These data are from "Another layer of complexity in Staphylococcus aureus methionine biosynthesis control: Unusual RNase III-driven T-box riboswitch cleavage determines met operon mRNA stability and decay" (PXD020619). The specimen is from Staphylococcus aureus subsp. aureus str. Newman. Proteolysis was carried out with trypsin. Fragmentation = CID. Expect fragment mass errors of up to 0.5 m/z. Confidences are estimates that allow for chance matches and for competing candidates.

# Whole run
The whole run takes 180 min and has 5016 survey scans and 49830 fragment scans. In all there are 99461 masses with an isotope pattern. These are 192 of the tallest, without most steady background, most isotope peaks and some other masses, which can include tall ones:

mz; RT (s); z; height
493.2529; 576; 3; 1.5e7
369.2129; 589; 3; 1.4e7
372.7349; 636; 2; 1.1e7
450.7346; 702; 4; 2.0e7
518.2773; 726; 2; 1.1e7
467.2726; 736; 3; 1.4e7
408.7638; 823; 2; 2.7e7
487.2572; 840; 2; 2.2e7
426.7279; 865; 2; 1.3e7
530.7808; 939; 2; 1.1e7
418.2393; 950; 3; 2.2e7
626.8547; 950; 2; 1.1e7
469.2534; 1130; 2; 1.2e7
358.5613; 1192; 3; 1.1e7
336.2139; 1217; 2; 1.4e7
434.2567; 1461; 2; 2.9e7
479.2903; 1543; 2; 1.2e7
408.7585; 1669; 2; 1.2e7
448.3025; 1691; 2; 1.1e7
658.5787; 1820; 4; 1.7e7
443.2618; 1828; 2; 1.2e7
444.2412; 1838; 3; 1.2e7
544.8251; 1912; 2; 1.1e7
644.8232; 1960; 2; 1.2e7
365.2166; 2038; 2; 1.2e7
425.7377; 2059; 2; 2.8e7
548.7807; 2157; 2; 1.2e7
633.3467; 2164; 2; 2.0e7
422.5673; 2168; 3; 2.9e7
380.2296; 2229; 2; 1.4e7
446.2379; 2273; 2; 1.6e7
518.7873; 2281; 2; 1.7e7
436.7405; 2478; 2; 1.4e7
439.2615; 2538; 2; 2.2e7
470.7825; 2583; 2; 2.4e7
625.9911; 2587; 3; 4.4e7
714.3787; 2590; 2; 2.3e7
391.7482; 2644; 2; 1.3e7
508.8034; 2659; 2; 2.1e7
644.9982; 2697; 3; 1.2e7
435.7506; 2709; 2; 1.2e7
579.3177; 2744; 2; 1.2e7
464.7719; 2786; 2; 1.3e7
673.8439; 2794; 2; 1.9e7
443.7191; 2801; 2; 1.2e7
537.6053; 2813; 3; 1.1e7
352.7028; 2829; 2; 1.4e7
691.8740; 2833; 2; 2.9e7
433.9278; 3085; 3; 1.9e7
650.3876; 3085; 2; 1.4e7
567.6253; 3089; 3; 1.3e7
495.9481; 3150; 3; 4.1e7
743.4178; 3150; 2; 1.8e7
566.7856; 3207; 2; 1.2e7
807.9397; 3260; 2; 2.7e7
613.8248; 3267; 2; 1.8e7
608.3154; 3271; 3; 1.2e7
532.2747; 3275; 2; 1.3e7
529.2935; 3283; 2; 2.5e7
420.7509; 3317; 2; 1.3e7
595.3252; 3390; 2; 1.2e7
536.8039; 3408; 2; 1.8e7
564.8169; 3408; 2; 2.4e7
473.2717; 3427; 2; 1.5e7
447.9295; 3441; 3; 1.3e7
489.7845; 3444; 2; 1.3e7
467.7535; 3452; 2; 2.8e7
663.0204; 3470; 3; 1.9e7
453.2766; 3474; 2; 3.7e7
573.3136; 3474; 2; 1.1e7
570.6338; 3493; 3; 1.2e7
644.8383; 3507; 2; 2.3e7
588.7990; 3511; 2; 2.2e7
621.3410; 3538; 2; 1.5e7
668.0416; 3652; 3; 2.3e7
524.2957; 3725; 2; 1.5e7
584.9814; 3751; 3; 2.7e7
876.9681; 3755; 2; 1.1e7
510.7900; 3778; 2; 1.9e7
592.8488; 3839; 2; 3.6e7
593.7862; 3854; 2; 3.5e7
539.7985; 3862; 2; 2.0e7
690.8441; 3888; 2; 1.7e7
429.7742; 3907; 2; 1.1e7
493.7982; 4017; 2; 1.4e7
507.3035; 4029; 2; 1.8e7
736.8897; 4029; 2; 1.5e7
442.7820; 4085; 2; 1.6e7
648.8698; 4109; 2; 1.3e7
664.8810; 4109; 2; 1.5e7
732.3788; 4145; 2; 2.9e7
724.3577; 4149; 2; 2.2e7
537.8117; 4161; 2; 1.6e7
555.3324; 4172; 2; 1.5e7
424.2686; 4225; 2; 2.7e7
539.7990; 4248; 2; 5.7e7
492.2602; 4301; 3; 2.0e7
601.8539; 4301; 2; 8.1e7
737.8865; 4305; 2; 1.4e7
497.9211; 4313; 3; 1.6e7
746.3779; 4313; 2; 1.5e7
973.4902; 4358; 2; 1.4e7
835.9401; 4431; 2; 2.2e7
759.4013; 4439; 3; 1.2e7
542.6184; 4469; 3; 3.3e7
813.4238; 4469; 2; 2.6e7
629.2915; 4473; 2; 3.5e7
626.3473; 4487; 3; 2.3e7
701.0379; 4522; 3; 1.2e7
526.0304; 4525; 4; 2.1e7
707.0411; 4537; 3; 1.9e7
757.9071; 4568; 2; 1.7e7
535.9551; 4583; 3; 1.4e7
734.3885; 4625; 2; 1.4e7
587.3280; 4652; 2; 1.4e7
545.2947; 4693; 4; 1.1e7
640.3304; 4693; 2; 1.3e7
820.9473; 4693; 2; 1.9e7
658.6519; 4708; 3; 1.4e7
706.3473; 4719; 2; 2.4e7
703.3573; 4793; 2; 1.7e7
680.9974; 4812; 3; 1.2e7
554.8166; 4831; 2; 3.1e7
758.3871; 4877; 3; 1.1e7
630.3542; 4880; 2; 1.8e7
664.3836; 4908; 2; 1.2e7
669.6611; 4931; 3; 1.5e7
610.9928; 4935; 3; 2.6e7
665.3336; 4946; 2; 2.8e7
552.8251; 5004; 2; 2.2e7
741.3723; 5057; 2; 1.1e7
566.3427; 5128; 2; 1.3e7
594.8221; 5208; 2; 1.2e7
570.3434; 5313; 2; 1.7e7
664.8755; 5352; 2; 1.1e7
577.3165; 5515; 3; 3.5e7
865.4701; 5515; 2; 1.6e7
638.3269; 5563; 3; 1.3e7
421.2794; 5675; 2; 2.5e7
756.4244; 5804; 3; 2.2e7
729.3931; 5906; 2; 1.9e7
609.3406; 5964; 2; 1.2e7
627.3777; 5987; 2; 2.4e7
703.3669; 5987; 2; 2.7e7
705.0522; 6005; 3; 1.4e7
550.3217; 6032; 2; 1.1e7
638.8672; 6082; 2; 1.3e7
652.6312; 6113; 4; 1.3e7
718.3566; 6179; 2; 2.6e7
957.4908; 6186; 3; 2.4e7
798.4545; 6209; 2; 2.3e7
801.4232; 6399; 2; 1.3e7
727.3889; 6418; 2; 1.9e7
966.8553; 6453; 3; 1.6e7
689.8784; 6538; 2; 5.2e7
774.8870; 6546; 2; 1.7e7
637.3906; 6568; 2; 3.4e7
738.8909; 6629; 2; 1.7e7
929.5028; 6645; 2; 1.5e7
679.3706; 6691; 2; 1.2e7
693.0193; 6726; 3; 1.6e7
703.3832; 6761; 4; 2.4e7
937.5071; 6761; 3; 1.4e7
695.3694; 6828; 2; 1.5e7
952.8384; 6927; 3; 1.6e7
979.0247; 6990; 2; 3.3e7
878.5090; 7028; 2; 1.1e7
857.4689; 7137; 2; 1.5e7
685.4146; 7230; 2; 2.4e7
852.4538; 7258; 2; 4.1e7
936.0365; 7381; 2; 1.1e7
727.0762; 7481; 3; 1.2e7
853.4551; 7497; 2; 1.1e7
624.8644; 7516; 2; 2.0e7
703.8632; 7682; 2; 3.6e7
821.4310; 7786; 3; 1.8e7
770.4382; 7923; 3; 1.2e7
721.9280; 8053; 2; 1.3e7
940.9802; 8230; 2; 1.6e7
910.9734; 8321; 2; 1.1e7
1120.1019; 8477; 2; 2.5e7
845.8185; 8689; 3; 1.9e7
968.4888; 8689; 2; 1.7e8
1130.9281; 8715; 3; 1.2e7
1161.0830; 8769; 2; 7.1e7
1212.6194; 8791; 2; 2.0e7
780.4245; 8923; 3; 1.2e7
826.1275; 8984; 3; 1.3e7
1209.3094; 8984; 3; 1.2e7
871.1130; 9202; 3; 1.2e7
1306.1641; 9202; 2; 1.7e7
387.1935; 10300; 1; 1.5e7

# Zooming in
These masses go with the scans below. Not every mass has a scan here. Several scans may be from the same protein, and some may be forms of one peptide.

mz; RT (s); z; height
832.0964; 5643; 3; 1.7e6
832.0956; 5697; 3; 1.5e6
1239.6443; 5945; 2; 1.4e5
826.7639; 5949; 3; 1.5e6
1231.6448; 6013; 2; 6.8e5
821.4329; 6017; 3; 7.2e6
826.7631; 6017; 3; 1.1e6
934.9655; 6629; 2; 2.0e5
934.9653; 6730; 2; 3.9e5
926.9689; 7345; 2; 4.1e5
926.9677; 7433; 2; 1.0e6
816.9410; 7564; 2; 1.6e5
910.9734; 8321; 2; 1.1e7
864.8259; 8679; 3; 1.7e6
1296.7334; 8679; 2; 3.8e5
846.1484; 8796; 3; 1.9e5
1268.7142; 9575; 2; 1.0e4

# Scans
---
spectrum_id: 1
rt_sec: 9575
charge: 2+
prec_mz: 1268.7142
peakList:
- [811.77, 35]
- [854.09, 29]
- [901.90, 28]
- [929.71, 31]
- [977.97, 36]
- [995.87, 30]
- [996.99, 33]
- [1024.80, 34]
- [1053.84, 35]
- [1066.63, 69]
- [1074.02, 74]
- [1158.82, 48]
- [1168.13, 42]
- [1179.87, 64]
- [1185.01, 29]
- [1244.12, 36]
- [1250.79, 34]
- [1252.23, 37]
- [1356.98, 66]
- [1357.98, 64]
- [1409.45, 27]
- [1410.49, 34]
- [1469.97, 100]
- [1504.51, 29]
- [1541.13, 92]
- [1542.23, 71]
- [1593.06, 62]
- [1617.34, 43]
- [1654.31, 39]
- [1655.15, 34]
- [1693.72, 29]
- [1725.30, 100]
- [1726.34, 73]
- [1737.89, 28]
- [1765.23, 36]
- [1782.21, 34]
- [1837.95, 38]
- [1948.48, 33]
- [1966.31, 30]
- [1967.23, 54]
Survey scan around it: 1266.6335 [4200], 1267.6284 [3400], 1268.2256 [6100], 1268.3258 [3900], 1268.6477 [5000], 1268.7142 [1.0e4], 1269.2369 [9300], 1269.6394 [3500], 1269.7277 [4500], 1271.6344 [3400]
Top candidate: KVVQDQIALAINEEVLALEAAGIK isolated at M+1
Estimated probability: 60%
Could also be: KVVQDQIALAIN[Deamidated]EEVLALEAAGIK (10%)
Protein: 5-methyltetrahydropteroyltriglutamate--homocysteine methyltransferase (metE, A6QE38), if the peptide is right
Annotation for the first candidate: b_7 at 811.77, y_17-H2O^2+ at 854.09, b_9 at 995.87, b_10 at 1066.63, b_11 at 1179.87, y_13 at 1356.98, y_13 isotope at 1357.98, y_14 at 1469.97, y_15 at 1541.13, y_15 isotope at 1542.23, y_16 at 1654.31, y_16 isotope at 1655.15, y_17 at 1725.30, y_17 isotope at 1726.34, b_18 at 1948.48, y_19 at 1966.31

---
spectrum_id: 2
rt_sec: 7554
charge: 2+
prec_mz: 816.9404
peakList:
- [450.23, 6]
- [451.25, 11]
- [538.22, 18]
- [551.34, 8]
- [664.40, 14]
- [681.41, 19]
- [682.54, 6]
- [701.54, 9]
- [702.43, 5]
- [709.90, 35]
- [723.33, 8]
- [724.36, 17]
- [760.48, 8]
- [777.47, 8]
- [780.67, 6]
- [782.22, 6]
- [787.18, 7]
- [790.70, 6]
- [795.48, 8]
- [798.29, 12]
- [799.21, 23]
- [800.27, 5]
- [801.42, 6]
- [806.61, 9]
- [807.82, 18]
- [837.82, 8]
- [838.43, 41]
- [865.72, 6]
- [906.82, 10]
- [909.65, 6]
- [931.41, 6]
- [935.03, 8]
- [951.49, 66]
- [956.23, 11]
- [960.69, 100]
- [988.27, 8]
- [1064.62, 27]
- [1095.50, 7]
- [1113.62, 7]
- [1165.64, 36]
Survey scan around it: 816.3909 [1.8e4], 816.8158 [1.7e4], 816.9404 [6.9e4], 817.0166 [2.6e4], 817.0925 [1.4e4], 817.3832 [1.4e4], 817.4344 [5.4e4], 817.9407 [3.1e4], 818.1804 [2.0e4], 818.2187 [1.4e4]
Top candidate: LTGPVTILNWSFER
Estimated probability: 99%
Protein: 5-methyltetrahydropteroyltriglutamate--homocysteine methyltransferase (metE, A6QE38)
Annotation: b_5-H2O at 450.23, y_3 at 451.25, y_4 at 538.22, b_6-H2O at 551.34, b_7-H2O at 664.40, y_11^2+ at 681.41, y_12^2+ at 709.90, y_5 at 724.36, y_13^2+ at 760.48, b_8-H2O at 777.47, b_8 at 795.48, parent-H2O^2+ at 807.82, y_6 at 838.43, b_9 at 909.65, y_7 at 951.49, y_8 at 1064.62, b_10 at 1095.50, y_9 at 1165.64

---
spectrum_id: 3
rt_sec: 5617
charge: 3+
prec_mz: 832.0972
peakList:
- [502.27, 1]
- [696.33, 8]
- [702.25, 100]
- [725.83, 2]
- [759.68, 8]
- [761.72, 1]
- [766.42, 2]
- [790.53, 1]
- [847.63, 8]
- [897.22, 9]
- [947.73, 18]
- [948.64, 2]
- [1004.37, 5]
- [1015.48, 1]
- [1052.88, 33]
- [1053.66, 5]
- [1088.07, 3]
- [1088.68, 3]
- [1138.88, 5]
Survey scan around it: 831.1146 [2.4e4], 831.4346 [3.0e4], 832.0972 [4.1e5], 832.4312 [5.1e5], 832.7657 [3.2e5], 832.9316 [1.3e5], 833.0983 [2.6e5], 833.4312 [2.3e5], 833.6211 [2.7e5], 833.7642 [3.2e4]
Top candidate: W[Dioxidation]TAPLTVDETVYAQSLTDKPVK
Estimated probability: 40%
Protein: 5-methyltetrahydropteroyltriglutamate--homocysteine methyltransferase (metE, A6QE38), if the peptide is right
Annotation: b_6 or y_19^3+ at 702.25, y_21^3+ at 759.68, y_15^2+ at 847.63, y_16^2+ at 897.22, y_17^2+ at 947.73, y_18^2+ at 1004.37, y_19^2+ at 1052.88, y_20^2+ at 1088.07, y_21^2+ at 1138.88

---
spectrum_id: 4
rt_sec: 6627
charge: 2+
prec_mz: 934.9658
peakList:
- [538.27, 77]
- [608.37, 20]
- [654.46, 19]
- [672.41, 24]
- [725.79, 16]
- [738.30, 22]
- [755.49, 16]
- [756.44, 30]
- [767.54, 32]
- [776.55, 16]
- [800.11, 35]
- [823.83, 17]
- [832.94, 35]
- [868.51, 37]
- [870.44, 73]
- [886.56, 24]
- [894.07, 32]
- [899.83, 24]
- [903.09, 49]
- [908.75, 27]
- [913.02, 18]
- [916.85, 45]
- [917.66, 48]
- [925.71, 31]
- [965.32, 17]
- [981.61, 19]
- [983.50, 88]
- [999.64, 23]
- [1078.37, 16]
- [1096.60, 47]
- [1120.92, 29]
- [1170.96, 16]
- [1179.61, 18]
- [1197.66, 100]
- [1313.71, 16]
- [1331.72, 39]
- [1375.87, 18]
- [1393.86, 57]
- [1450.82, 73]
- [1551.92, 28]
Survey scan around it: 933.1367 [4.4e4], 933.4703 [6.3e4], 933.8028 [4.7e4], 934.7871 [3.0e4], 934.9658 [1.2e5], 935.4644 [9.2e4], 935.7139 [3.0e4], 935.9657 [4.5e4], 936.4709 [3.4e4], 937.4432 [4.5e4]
Top candidate: GM[Oxidation]LTGPVTILNW[Dioxidation]SFER
Estimated probability: 90%
Protein: 5-methyltetrahydropteroyltriglutamate--homocysteine methyltransferase (metE, A6QE38)
Annotation: y_4 at 538.27, b_7-H2O at 654.46, b_7 at 672.41, y_12^2+ at 725.79, y_5-H2O at 738.30, b_8-H2O at 755.49, y_5 at 756.44, y_13^2+ at 776.55, y_14^2+ at 832.94, b_9-H2O at 868.51, y_6 at 870.44, b_9 at 886.56, parent-H2O^2+ at 925.71, b_10-H2O at 981.61, y_7 at 983.50, b_10 at 999.64, y_8 at 1096.60, y_9-H2O at 1179.61, y_9 at 1197.66, b_12-H2O at 1313.71, b_12 at 1331.72, y_11 at 1393.86, y_12 at 1450.82, y_13 at 1551.92

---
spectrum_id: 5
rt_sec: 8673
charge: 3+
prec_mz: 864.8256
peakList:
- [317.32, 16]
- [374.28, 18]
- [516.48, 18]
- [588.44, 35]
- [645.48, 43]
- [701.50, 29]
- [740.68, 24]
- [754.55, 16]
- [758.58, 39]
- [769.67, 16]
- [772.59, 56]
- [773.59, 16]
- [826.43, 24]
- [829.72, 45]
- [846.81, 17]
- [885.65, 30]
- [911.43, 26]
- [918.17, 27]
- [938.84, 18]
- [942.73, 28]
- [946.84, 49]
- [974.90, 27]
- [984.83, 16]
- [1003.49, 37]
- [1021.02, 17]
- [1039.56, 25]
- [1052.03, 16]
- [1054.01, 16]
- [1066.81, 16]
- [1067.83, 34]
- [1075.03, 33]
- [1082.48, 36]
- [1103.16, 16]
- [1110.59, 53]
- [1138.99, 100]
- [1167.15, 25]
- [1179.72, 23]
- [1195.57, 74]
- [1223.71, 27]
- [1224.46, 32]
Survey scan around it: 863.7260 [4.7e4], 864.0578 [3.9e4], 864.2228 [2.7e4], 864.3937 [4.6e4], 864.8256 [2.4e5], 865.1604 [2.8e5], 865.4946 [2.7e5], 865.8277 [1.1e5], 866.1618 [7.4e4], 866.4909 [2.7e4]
Top candidate: no reliable match

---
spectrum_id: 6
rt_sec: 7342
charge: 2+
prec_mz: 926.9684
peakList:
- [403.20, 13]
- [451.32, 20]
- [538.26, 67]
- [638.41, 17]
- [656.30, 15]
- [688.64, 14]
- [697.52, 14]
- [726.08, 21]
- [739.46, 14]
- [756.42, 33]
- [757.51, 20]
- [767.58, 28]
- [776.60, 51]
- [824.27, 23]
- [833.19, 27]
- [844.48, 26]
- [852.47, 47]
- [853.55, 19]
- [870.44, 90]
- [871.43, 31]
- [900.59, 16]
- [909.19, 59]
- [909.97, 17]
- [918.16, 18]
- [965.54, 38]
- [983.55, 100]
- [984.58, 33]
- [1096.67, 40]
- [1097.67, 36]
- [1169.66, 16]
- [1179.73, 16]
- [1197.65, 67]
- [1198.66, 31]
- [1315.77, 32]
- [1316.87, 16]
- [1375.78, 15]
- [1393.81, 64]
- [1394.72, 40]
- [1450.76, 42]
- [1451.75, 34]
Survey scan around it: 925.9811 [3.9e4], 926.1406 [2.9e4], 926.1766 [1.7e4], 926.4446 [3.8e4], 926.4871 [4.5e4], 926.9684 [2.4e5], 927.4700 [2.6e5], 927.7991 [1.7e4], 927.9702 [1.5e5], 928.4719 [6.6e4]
Relative to scan 4, this peptide measures about 15.99 Da lighter. Recurring here: that scan's y_7, y_8, y_9, y_11, y_12, y_12^2+, y_13^2+ and y_14^2+. Shifted by that mass: that scan's b_7 to 656.30, b_12 to 1315.77.
Top candidate: GMLTGPVTILNW[Dioxidation]SFER
Estimated probability: 90%
Protein: 5-methyltetrahydropteroyltriglutamate--homocysteine methyltransferase (metE, A6QE38)
Annotation: b_4 at 403.20, y_3 at 451.32, y_4 at 538.26, b_7-H2O at 638.41, b_7 at 656.30, y_11-H2O^2+ at 688.64, y_11^2+ at 697.52, y_12^2+ at 726.08, b_8-H2O at 739.46, y_5 at 756.42, y_13-H2O^2+ at 767.58, y_13^2+ at 776.60, y_14^2+ at 833.19, y_6-H2O or b_9-H2O at 852.47, y_6 at 870.44, y_6 isotope at 871.43, parent-H2O^2+ at 918.16, y_7-H2O or b_10-H2O at 965.54, y_7 at 983.55, y_7 isotope at 984.58, y_8 at 1096.67, y_9-H2O at 1179.73, y_9 at 1197.65, y_9 isotope at 1198.66, b_12 at 1315.77, b_12 isotope at 1316.87, y_11-H2O at 1375.78, y_11 at 1393.81, y_11 isotope at 1394.72, y_12 at 1450.76, y_12 isotope at 1451.75

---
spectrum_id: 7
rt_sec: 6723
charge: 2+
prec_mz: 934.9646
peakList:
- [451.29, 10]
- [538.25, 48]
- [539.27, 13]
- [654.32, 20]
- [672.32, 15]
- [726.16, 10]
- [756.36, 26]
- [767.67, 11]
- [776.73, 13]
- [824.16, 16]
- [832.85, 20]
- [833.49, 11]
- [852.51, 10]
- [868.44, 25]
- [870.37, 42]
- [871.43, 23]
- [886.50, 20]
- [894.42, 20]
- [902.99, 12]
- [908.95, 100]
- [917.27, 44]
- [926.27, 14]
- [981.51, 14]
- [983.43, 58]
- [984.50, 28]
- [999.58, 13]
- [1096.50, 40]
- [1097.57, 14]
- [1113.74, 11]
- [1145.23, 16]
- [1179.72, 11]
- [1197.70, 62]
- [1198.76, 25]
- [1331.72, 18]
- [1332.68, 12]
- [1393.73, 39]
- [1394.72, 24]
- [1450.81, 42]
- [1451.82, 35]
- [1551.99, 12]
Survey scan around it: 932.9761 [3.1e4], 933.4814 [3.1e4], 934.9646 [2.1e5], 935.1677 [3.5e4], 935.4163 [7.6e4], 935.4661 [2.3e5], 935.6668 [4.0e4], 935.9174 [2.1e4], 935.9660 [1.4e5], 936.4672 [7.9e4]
Same precursor as scan 4, but 2 min later. The peaks in common include scan 4's y_7, y_8, y_9, y_11, y_12, y_12^2+, y_13 and y_13^2+.
Top candidate: GM[Oxidation]LTGPVTILNW[Dioxidation]SFER
Estimated probability: 90%
Protein: 5-methyltetrahydropteroyltriglutamate--homocysteine methyltransferase (metE, A6QE38)
Annotation: y_3 at 451.29, y_4 at 538.25, y_4 isotope at 539.27, b_7-H2O at 654.32, b_7 at 672.32, y_12^2+ at 726.16, y_5 at 756.36, y_13^2+ at 776.73, y_14-H2O^2+ at 824.16, b_9-H2O at 868.44, y_6 at 870.37, y_6 isotope at 871.43, b_9 at 886.50, parent-H2O^2+ at 926.27, b_10-H2O at 981.51, y_7 at 983.43, y_7 isotope at 984.50, b_10 at 999.58, y_8 at 1096.50, y_8 isotope at 1097.57, b_11 at 1113.74, y_9 at 1197.70, y_9 isotope at 1198.76, b_12 at 1331.72, b_12 isotope at 1332.68, y_11 at 1393.73, y_11 isotope at 1394.72, y_12 at 1450.81, y_12 isotope at 1451.82, y_13 at 1551.99

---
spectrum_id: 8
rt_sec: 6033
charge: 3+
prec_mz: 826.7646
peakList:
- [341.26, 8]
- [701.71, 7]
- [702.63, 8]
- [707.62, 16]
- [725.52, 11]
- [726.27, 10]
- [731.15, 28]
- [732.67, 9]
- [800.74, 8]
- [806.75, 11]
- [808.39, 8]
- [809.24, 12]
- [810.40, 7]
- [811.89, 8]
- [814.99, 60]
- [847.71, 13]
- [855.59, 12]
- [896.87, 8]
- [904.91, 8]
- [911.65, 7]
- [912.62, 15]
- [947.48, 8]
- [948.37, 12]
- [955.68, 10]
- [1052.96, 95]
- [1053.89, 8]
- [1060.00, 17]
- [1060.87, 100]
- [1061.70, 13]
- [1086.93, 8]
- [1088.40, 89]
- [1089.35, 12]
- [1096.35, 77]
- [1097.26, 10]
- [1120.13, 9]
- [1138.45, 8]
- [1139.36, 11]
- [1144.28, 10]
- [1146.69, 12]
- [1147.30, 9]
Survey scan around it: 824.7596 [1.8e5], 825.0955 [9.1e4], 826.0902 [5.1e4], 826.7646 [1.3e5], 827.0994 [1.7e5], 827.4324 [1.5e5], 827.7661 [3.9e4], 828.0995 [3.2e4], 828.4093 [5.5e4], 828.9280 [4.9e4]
Top candidate: no reliable match

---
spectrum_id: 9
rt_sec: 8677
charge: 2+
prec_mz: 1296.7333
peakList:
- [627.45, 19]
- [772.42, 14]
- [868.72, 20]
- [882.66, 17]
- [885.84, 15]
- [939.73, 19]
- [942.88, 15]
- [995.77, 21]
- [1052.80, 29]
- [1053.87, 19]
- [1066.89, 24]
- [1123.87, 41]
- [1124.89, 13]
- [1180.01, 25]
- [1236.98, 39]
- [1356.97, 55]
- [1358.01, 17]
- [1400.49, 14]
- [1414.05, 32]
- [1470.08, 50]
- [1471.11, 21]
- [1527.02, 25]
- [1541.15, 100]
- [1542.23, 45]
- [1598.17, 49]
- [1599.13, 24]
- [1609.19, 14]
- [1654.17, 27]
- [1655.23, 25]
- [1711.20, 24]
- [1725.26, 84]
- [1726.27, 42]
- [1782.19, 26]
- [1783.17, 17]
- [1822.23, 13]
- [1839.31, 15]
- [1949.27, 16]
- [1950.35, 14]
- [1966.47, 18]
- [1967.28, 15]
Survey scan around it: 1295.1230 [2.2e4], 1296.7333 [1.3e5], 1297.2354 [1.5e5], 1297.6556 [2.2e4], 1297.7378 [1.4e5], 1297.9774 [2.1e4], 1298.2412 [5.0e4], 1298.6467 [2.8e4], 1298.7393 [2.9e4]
Top candidate: [Carbamidomethyl]-KVVQDQIALAINEEVLALEAAGIK
Estimated probability: 20%
Could also be: K[Carbamidomethyl]VVQDQIALAINEEVLALEAAGIK (10%)
The peaks do not settle the modification site.
Protein: 5-methyltetrahydropteroyltriglutamate--homocysteine methyltransferase (metE, A6QE38), if the peptide is right
Annotation for the first candidate: b_5 at 627.45, b_7 at 868.72, y_9 at 885.84, b_8 at 939.73, b_9 at 1052.80, b_9 isotope at 1053.87, b_10 at 1123.87, b_10 isotope at 1124.89, b_11 at 1236.98, y_13 at 1356.97, y_13 isotope at 1358.01, y_14 at 1470.08, y_14 isotope at 1471.11, y_15 at 1541.15, y_15 isotope at 1542.23, b_14 at 1609.19, y_16 at 1654.17, y_16 isotope at 1655.23, y_17 at 1725.26, y_17 isotope at 1726.27, y_19-NH3 at 1949.27, y_19-NH3 isotope at 1950.35, y_19 at 1966.47, y_19 isotope at 1967.28

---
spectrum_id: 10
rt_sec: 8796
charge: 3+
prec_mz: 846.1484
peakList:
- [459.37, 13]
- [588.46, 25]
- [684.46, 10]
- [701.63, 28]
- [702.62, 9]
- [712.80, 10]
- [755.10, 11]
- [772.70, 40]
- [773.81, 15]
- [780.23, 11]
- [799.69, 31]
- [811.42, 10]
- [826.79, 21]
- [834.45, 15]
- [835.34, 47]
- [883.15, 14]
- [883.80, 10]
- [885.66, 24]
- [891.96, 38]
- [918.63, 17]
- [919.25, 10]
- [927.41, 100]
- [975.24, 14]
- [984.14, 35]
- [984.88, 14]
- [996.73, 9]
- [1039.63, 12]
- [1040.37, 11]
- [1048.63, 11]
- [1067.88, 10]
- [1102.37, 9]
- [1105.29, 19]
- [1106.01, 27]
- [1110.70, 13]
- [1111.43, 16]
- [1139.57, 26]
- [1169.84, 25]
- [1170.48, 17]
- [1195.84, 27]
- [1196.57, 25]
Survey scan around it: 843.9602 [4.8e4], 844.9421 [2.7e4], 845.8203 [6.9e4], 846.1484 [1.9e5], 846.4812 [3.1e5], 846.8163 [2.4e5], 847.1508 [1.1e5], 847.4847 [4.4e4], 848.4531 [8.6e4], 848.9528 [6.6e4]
Top candidate: KVVQDQ[Deamidated]IALAINEEVLALEAAGIK
Estimated probability: 35%
Could also be: KVVQDQIALAIN[Deamidated]EEVLALEAAGIK (30%); KVVQ[Deamidated]DQIALAINEEVLALEAAGIK (25%)
The peaks do not settle the modification site.
Protein: 5-methyltetrahydropteroyltriglutamate--homocysteine methyltransferase (metE, A6QE38)
Annotation for the first candidate: y_5 at 459.37, y_6 at 588.46, y_7-NH3 at 684.46, y_7 at 701.63, y_7 isotope at 702.62, b_13^2+ at 712.80, y_8 at 772.70, y_8 isotope at 773.81, b_15^2+ at 826.79, b_16^2+ at 883.15, y_9 at 885.66, b_17^2+ at 918.63, b_18^2+ or y_19-H2O^2+ at 975.24, y_19^2+ at 984.14, b_9 at 996.73, b_19^2+ or a_10 at 1039.63, b_10 at 1067.88, y_21^2+ at 1106.01, b_21^2+ at 1110.70, b_22^2+ at 1139.57, b_23^2+ or y_23-H2O^2+ at 1195.84

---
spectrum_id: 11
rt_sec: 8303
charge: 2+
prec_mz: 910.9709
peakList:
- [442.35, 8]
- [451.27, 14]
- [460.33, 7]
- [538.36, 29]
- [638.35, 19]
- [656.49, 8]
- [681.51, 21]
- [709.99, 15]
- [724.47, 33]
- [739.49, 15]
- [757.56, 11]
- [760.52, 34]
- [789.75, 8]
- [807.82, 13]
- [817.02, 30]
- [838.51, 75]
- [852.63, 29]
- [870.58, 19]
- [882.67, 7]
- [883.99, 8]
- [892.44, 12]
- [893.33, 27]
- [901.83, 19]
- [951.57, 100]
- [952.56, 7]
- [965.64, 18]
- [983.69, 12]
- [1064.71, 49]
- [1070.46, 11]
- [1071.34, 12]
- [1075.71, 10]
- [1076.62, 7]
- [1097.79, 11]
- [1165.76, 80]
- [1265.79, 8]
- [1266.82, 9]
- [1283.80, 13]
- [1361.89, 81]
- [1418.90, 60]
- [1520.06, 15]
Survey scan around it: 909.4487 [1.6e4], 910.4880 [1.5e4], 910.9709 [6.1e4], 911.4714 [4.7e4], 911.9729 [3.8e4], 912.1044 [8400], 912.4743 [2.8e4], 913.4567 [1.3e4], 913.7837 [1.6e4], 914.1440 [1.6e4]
Against scan 6, this peptide measures about 31.99 Da lighter. Recurring here: that scan's b_7, y_3 and y_4. Shifted by that mass: that scan's b_12 to 1283.80, y_5 to 724.47, y_6 to 838.51, y_7 to 951.57, y_8 to 1064.71.
Top candidate: GMLTGPVTILNWSFER
Estimated probability: 99%
Protein: 5-methyltetrahydropteroyltriglutamate--homocysteine methyltransferase (metE, A6QE38)
Annotation: b_5-H2O at 442.35, y_3 at 451.27, b_5 at 460.33, y_4 at 538.36, b_7-H2O at 638.35, b_7 at 656.49, y_11^2+ at 681.51, y_12^2+ at 709.99, y_5 at 724.47, b_8-H2O at 739.49, b_8 at 757.56, y_13^2+ at 760.52, y_14^2+ at 817.02, y_6 at 838.51, b_9-H2O at 852.63, b_9 at 870.58, y_15^2+ at 882.67, y_7 at 951.57, y_7 isotope at 952.56, b_10-H2O at 965.64, b_10 at 983.69, y_8 at 1064.71, b_11 at 1097.79, y_9 at 1165.76, b_12-H2O at 1265.79, b_12-NH3 at 1266.82, b_12 at 1283.80, y_11 at 1361.89, y_12 at 1418.90, y_13 at 1520.06

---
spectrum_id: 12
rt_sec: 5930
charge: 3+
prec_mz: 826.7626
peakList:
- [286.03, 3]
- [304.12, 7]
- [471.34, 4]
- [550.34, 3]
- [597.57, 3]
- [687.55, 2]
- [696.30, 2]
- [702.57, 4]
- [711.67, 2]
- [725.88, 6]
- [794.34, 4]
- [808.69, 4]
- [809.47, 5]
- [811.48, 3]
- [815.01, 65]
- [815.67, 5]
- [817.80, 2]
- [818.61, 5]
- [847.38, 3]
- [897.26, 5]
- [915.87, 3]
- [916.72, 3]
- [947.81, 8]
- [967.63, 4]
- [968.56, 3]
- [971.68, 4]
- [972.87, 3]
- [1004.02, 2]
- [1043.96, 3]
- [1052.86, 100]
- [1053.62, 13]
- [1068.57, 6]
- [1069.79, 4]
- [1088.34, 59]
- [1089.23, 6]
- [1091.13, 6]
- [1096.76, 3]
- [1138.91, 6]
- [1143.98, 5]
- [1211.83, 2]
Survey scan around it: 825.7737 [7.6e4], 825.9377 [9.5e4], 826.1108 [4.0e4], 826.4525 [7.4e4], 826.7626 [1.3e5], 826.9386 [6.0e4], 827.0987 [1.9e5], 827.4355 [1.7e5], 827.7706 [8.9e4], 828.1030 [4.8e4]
Top candidate: W[Oxidation]TAPLTVDETVYAQSLTDKPVK
Estimated probability: 90%
Protein: 5-methyltetrahydropteroyltriglutamate--homocysteine methyltransferase (metE, A6QE38)
Annotation: b_2-H2O at 286.03, b_2 at 304.12, y_4 at 471.34, y_6 at 687.55, y_15^2+ at 847.38, y_16^2+ at 897.26, y_18^2+ at 1004.02, y_19^2+ at 1052.86, y_20^2+ at 1088.34

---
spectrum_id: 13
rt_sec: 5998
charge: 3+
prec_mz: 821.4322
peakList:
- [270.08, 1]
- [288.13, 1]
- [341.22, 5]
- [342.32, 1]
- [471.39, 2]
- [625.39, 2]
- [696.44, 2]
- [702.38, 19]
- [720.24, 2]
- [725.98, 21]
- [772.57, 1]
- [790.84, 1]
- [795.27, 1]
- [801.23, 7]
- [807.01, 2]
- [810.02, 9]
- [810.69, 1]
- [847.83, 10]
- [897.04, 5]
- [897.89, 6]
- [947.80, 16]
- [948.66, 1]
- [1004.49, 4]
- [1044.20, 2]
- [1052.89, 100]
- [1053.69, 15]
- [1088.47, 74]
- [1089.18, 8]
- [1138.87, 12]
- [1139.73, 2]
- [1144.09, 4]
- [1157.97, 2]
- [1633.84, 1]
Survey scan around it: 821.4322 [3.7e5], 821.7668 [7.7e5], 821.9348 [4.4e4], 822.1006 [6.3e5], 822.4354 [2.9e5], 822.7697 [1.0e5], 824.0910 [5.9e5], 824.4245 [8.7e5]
Relative to scan 12, the neutral mass is about 15.99 Da lighter. Recurring here: scan 12's y_15^2+, y_16^2+, y_18^2+, y_19^2+ and y_20^2+. Moved by the same mass: that scan's b_2 to 288.13.
Top candidate: WTAPLTVDETVYAQSLTDKPVK
Estimated probability: 90%
Protein: 5-methyltetrahydropteroyltriglutamate--homocysteine methyltransferase (metE, A6QE38)
Annotation: b_2 at 288.13, b_3-H2O at 341.22, y_19^3+ at 702.38, y_15^2+ at 847.83, y_16^2+ at 897.04, y_17^2+ at 947.80, y_18^2+ at 1004.49, y_19^2+ at 1052.89, y_20^2+ at 1088.47, y_21^2+ at 1138.87

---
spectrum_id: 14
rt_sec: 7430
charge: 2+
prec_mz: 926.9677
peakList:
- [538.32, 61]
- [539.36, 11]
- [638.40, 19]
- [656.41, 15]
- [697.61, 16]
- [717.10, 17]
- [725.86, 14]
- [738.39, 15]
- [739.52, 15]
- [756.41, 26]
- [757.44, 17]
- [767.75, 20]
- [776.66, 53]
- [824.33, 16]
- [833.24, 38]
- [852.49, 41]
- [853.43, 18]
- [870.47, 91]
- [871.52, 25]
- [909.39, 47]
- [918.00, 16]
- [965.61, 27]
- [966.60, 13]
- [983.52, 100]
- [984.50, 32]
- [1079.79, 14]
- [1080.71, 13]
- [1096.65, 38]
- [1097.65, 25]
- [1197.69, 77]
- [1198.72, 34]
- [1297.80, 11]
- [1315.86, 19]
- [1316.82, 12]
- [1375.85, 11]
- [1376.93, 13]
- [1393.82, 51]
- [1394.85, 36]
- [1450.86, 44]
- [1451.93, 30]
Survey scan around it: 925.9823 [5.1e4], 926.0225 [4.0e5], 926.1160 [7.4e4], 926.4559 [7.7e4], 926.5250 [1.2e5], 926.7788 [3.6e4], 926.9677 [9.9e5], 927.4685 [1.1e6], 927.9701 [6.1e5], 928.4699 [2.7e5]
Same precursor as scan 6. The peaks in common include scan 6's y_8, y_9, y_11, y_11^2+, y_12, y_12^2+, y_13^2+ and y_14^2+.
Top candidate: GMLTGPVTILNW[Dioxidation]SFER
Estimated probability: 90%
Protein: 5-methyltetrahydropteroyltriglutamate--homocysteine methyltransferase (metE, A6QE38)
Annotation: y_4 at 538.32, b_7-H2O at 638.40, b_7 at 656.41, y_11^2+ at 697.61, y_12-H2O^2+ at 717.10, y_12^2+ at 725.86, y_5-H2O at 738.39, y_5 at 756.41, y_13^2+ at 776.66, y_14^2+ at 833.24, b_9-H2O at 852.49, y_6 at 870.47, y_6 isotope at 871.52, parent-H2O^2+ at 918.00, b_10-H2O at 965.61, b_10-H2O isotope at 966.60, y_7 at 983.52, y_7 isotope at 984.50, y_8 at 1096.65, y_9 at 1197.69, y_9 isotope at 1198.72, b_12-H2O at 1297.80, b_12 at 1315.86, b_12 isotope at 1316.82, y_11-H2O at 1375.85, y_11 at 1393.82, y_11 isotope at 1394.85, y_12 at 1450.86, y_12 isotope at 1451.93

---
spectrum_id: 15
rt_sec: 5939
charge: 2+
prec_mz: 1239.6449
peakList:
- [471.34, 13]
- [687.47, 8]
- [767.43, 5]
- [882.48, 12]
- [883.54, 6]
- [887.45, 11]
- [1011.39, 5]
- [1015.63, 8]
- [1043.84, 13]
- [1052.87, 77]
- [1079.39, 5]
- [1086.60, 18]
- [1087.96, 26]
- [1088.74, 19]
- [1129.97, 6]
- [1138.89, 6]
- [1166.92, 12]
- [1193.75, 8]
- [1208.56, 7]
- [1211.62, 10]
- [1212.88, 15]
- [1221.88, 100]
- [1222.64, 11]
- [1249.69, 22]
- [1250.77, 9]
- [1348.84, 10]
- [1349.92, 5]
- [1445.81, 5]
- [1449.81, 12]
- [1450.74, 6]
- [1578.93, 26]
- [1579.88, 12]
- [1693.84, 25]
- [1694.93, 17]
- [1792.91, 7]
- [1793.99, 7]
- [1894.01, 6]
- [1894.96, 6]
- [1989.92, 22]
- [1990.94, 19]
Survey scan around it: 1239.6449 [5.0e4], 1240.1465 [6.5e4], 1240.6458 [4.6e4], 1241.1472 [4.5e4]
The same neutral mass as scan 12, at another charge and at about the same time. Recurring here: scan 12's y_4, y_6, y_19^2+ and y_20^2+.
Top candidate: W[Oxidation]TAPLTVDETVYAQSLTDKPVK
Estimated probability: 75%
Protein: 5-methyltetrahydropteroyltriglutamate--homocysteine methyltransferase (metE, A6QE38), if the peptide is right
Annotation: y_4 at 471.34, y_6 at 687.47, b_7-H2O at 767.43, b_8-H2O at 882.48, b_8-H2O isotope at 883.54, y_8 at 887.45, b_9-H2O at 1011.39, y_9 at 1015.63, y_19-H2O^2+ at 1043.84, y_19^2+ at 1052.87, y_10 at 1086.60, y_20^2+ at 1087.96, y_21^2+ at 1138.89, b_21^2+ at 1166.92, b_11-H2O at 1211.62, y_11 at 1249.69, y_11 isotope at 1250.77, y_12 at 1348.84, y_12 isotope at 1349.92, b_13-H2O at 1445.81, y_13 at 1449.81, y_13 isotope at 1450.74, y_14 at 1578.93, y_14 isotope at 1579.88, y_15 at 1693.84, y_15 isotope at 1694.93, y_16 at 1792.91, y_16 isotope at 1793.99, y_17 at 1894.01, y_17 isotope at 1894.96, b_18-H2O at 1989.92

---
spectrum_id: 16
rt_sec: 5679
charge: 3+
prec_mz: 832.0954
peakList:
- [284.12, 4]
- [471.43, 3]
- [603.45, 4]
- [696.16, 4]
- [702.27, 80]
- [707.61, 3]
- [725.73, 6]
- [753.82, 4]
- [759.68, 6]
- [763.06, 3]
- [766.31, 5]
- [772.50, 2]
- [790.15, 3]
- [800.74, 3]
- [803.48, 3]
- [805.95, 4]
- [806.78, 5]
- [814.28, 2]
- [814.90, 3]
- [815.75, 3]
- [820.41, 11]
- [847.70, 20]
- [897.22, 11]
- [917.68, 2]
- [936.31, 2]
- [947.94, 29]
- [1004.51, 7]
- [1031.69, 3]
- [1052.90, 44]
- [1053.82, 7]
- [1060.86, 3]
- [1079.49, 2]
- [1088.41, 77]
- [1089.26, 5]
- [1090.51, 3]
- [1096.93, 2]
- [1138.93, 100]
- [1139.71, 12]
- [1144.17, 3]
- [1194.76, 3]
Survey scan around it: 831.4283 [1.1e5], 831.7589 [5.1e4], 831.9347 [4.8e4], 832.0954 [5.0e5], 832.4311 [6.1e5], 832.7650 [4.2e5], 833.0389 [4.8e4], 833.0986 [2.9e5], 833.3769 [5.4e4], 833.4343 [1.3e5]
Against scan 13, this peptide measures about 31.99 Da heavier. Shared peaks include scan 13's y_15^2+, y_16^2+, y_17^2+, y_19^2+, y_20^2+ and y_21^2+.
Top candidate: W[Dioxidation]TAPLTVDETVYAQSLTDKPVK
Estimated probability: 90%
Protein: 5-methyltetrahydropteroyltriglutamate--homocysteine methyltransferase (metE, A6QE38)
Annotation: y_4 at 471.43, b_6 or y_19^3+ at 702.27, y_14^2+ at 790.15, y_15^2+ at 847.70, y_16^2+ at 897.22, y_17^2+ at 947.94, y_19^2+ at 1052.90, y_20^2+ at 1088.41, y_21^2+ at 1138.93

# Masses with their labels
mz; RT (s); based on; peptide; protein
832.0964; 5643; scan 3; W[Dioxidation]TAPLTVDETVYAQSLTDKPVK (only a guess); metE, if the peptide is right
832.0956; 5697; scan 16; W[Dioxidation]TAPLTVDETVYAQSLTDKPVK; metE
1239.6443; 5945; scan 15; W[Oxidation]TAPLTVDETVYAQSLTDKPVK (uncertain); metE, if the peptide is right
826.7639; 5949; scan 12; W[Oxidation]TAPLTVDETVYAQSLTDKPVK; metE
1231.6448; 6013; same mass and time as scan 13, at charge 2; WTAPLTVDETVYAQSLTDKPVK; metE
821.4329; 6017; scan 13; WTAPLTVDETVYAQSLTDKPVK; metE
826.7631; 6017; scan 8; no label; -
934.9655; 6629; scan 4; GM[Oxidation]LTGPVTILNW[Dioxidation]SFER; metE
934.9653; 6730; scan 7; GM[Oxidation]LTGPVTILNW[Dioxidation]SFER; metE
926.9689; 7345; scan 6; GMLTGPVTILNW[Dioxidation]SFER; metE
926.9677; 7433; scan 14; GMLTGPVTILNW[Dioxidation]SFER; metE
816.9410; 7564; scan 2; LTGPVTILNWSFER; metE
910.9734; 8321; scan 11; GMLTGPVTILNWSFER; metE
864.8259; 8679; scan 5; no label; -
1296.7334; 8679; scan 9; [Carbamidomethyl]-KVVQDQIALAINEEVLALEAAGIK (only a guess); metE, if the peptide is right
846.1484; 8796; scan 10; KVVQDQ[Deamidated]IALAINEEVLALEAAGIK (site uncertain); metE
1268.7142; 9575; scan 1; KVVQDQIALAINEEVLALEAAGIK isolated at M+1 (uncertain); metE, if the peptide is right

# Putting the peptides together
- Scans 2, 4, 6, 7, 10, 11, 12, 13, 14 and 16: 4 peptides of 5-methyltetrahydropteroyltriglutamate--homocysteine methyltransferase (metE, A6QE38). These scans cover residues 517-554 and 560-583 of its 742 residues. Scans 1, 3, 9 and 15 may belong here too.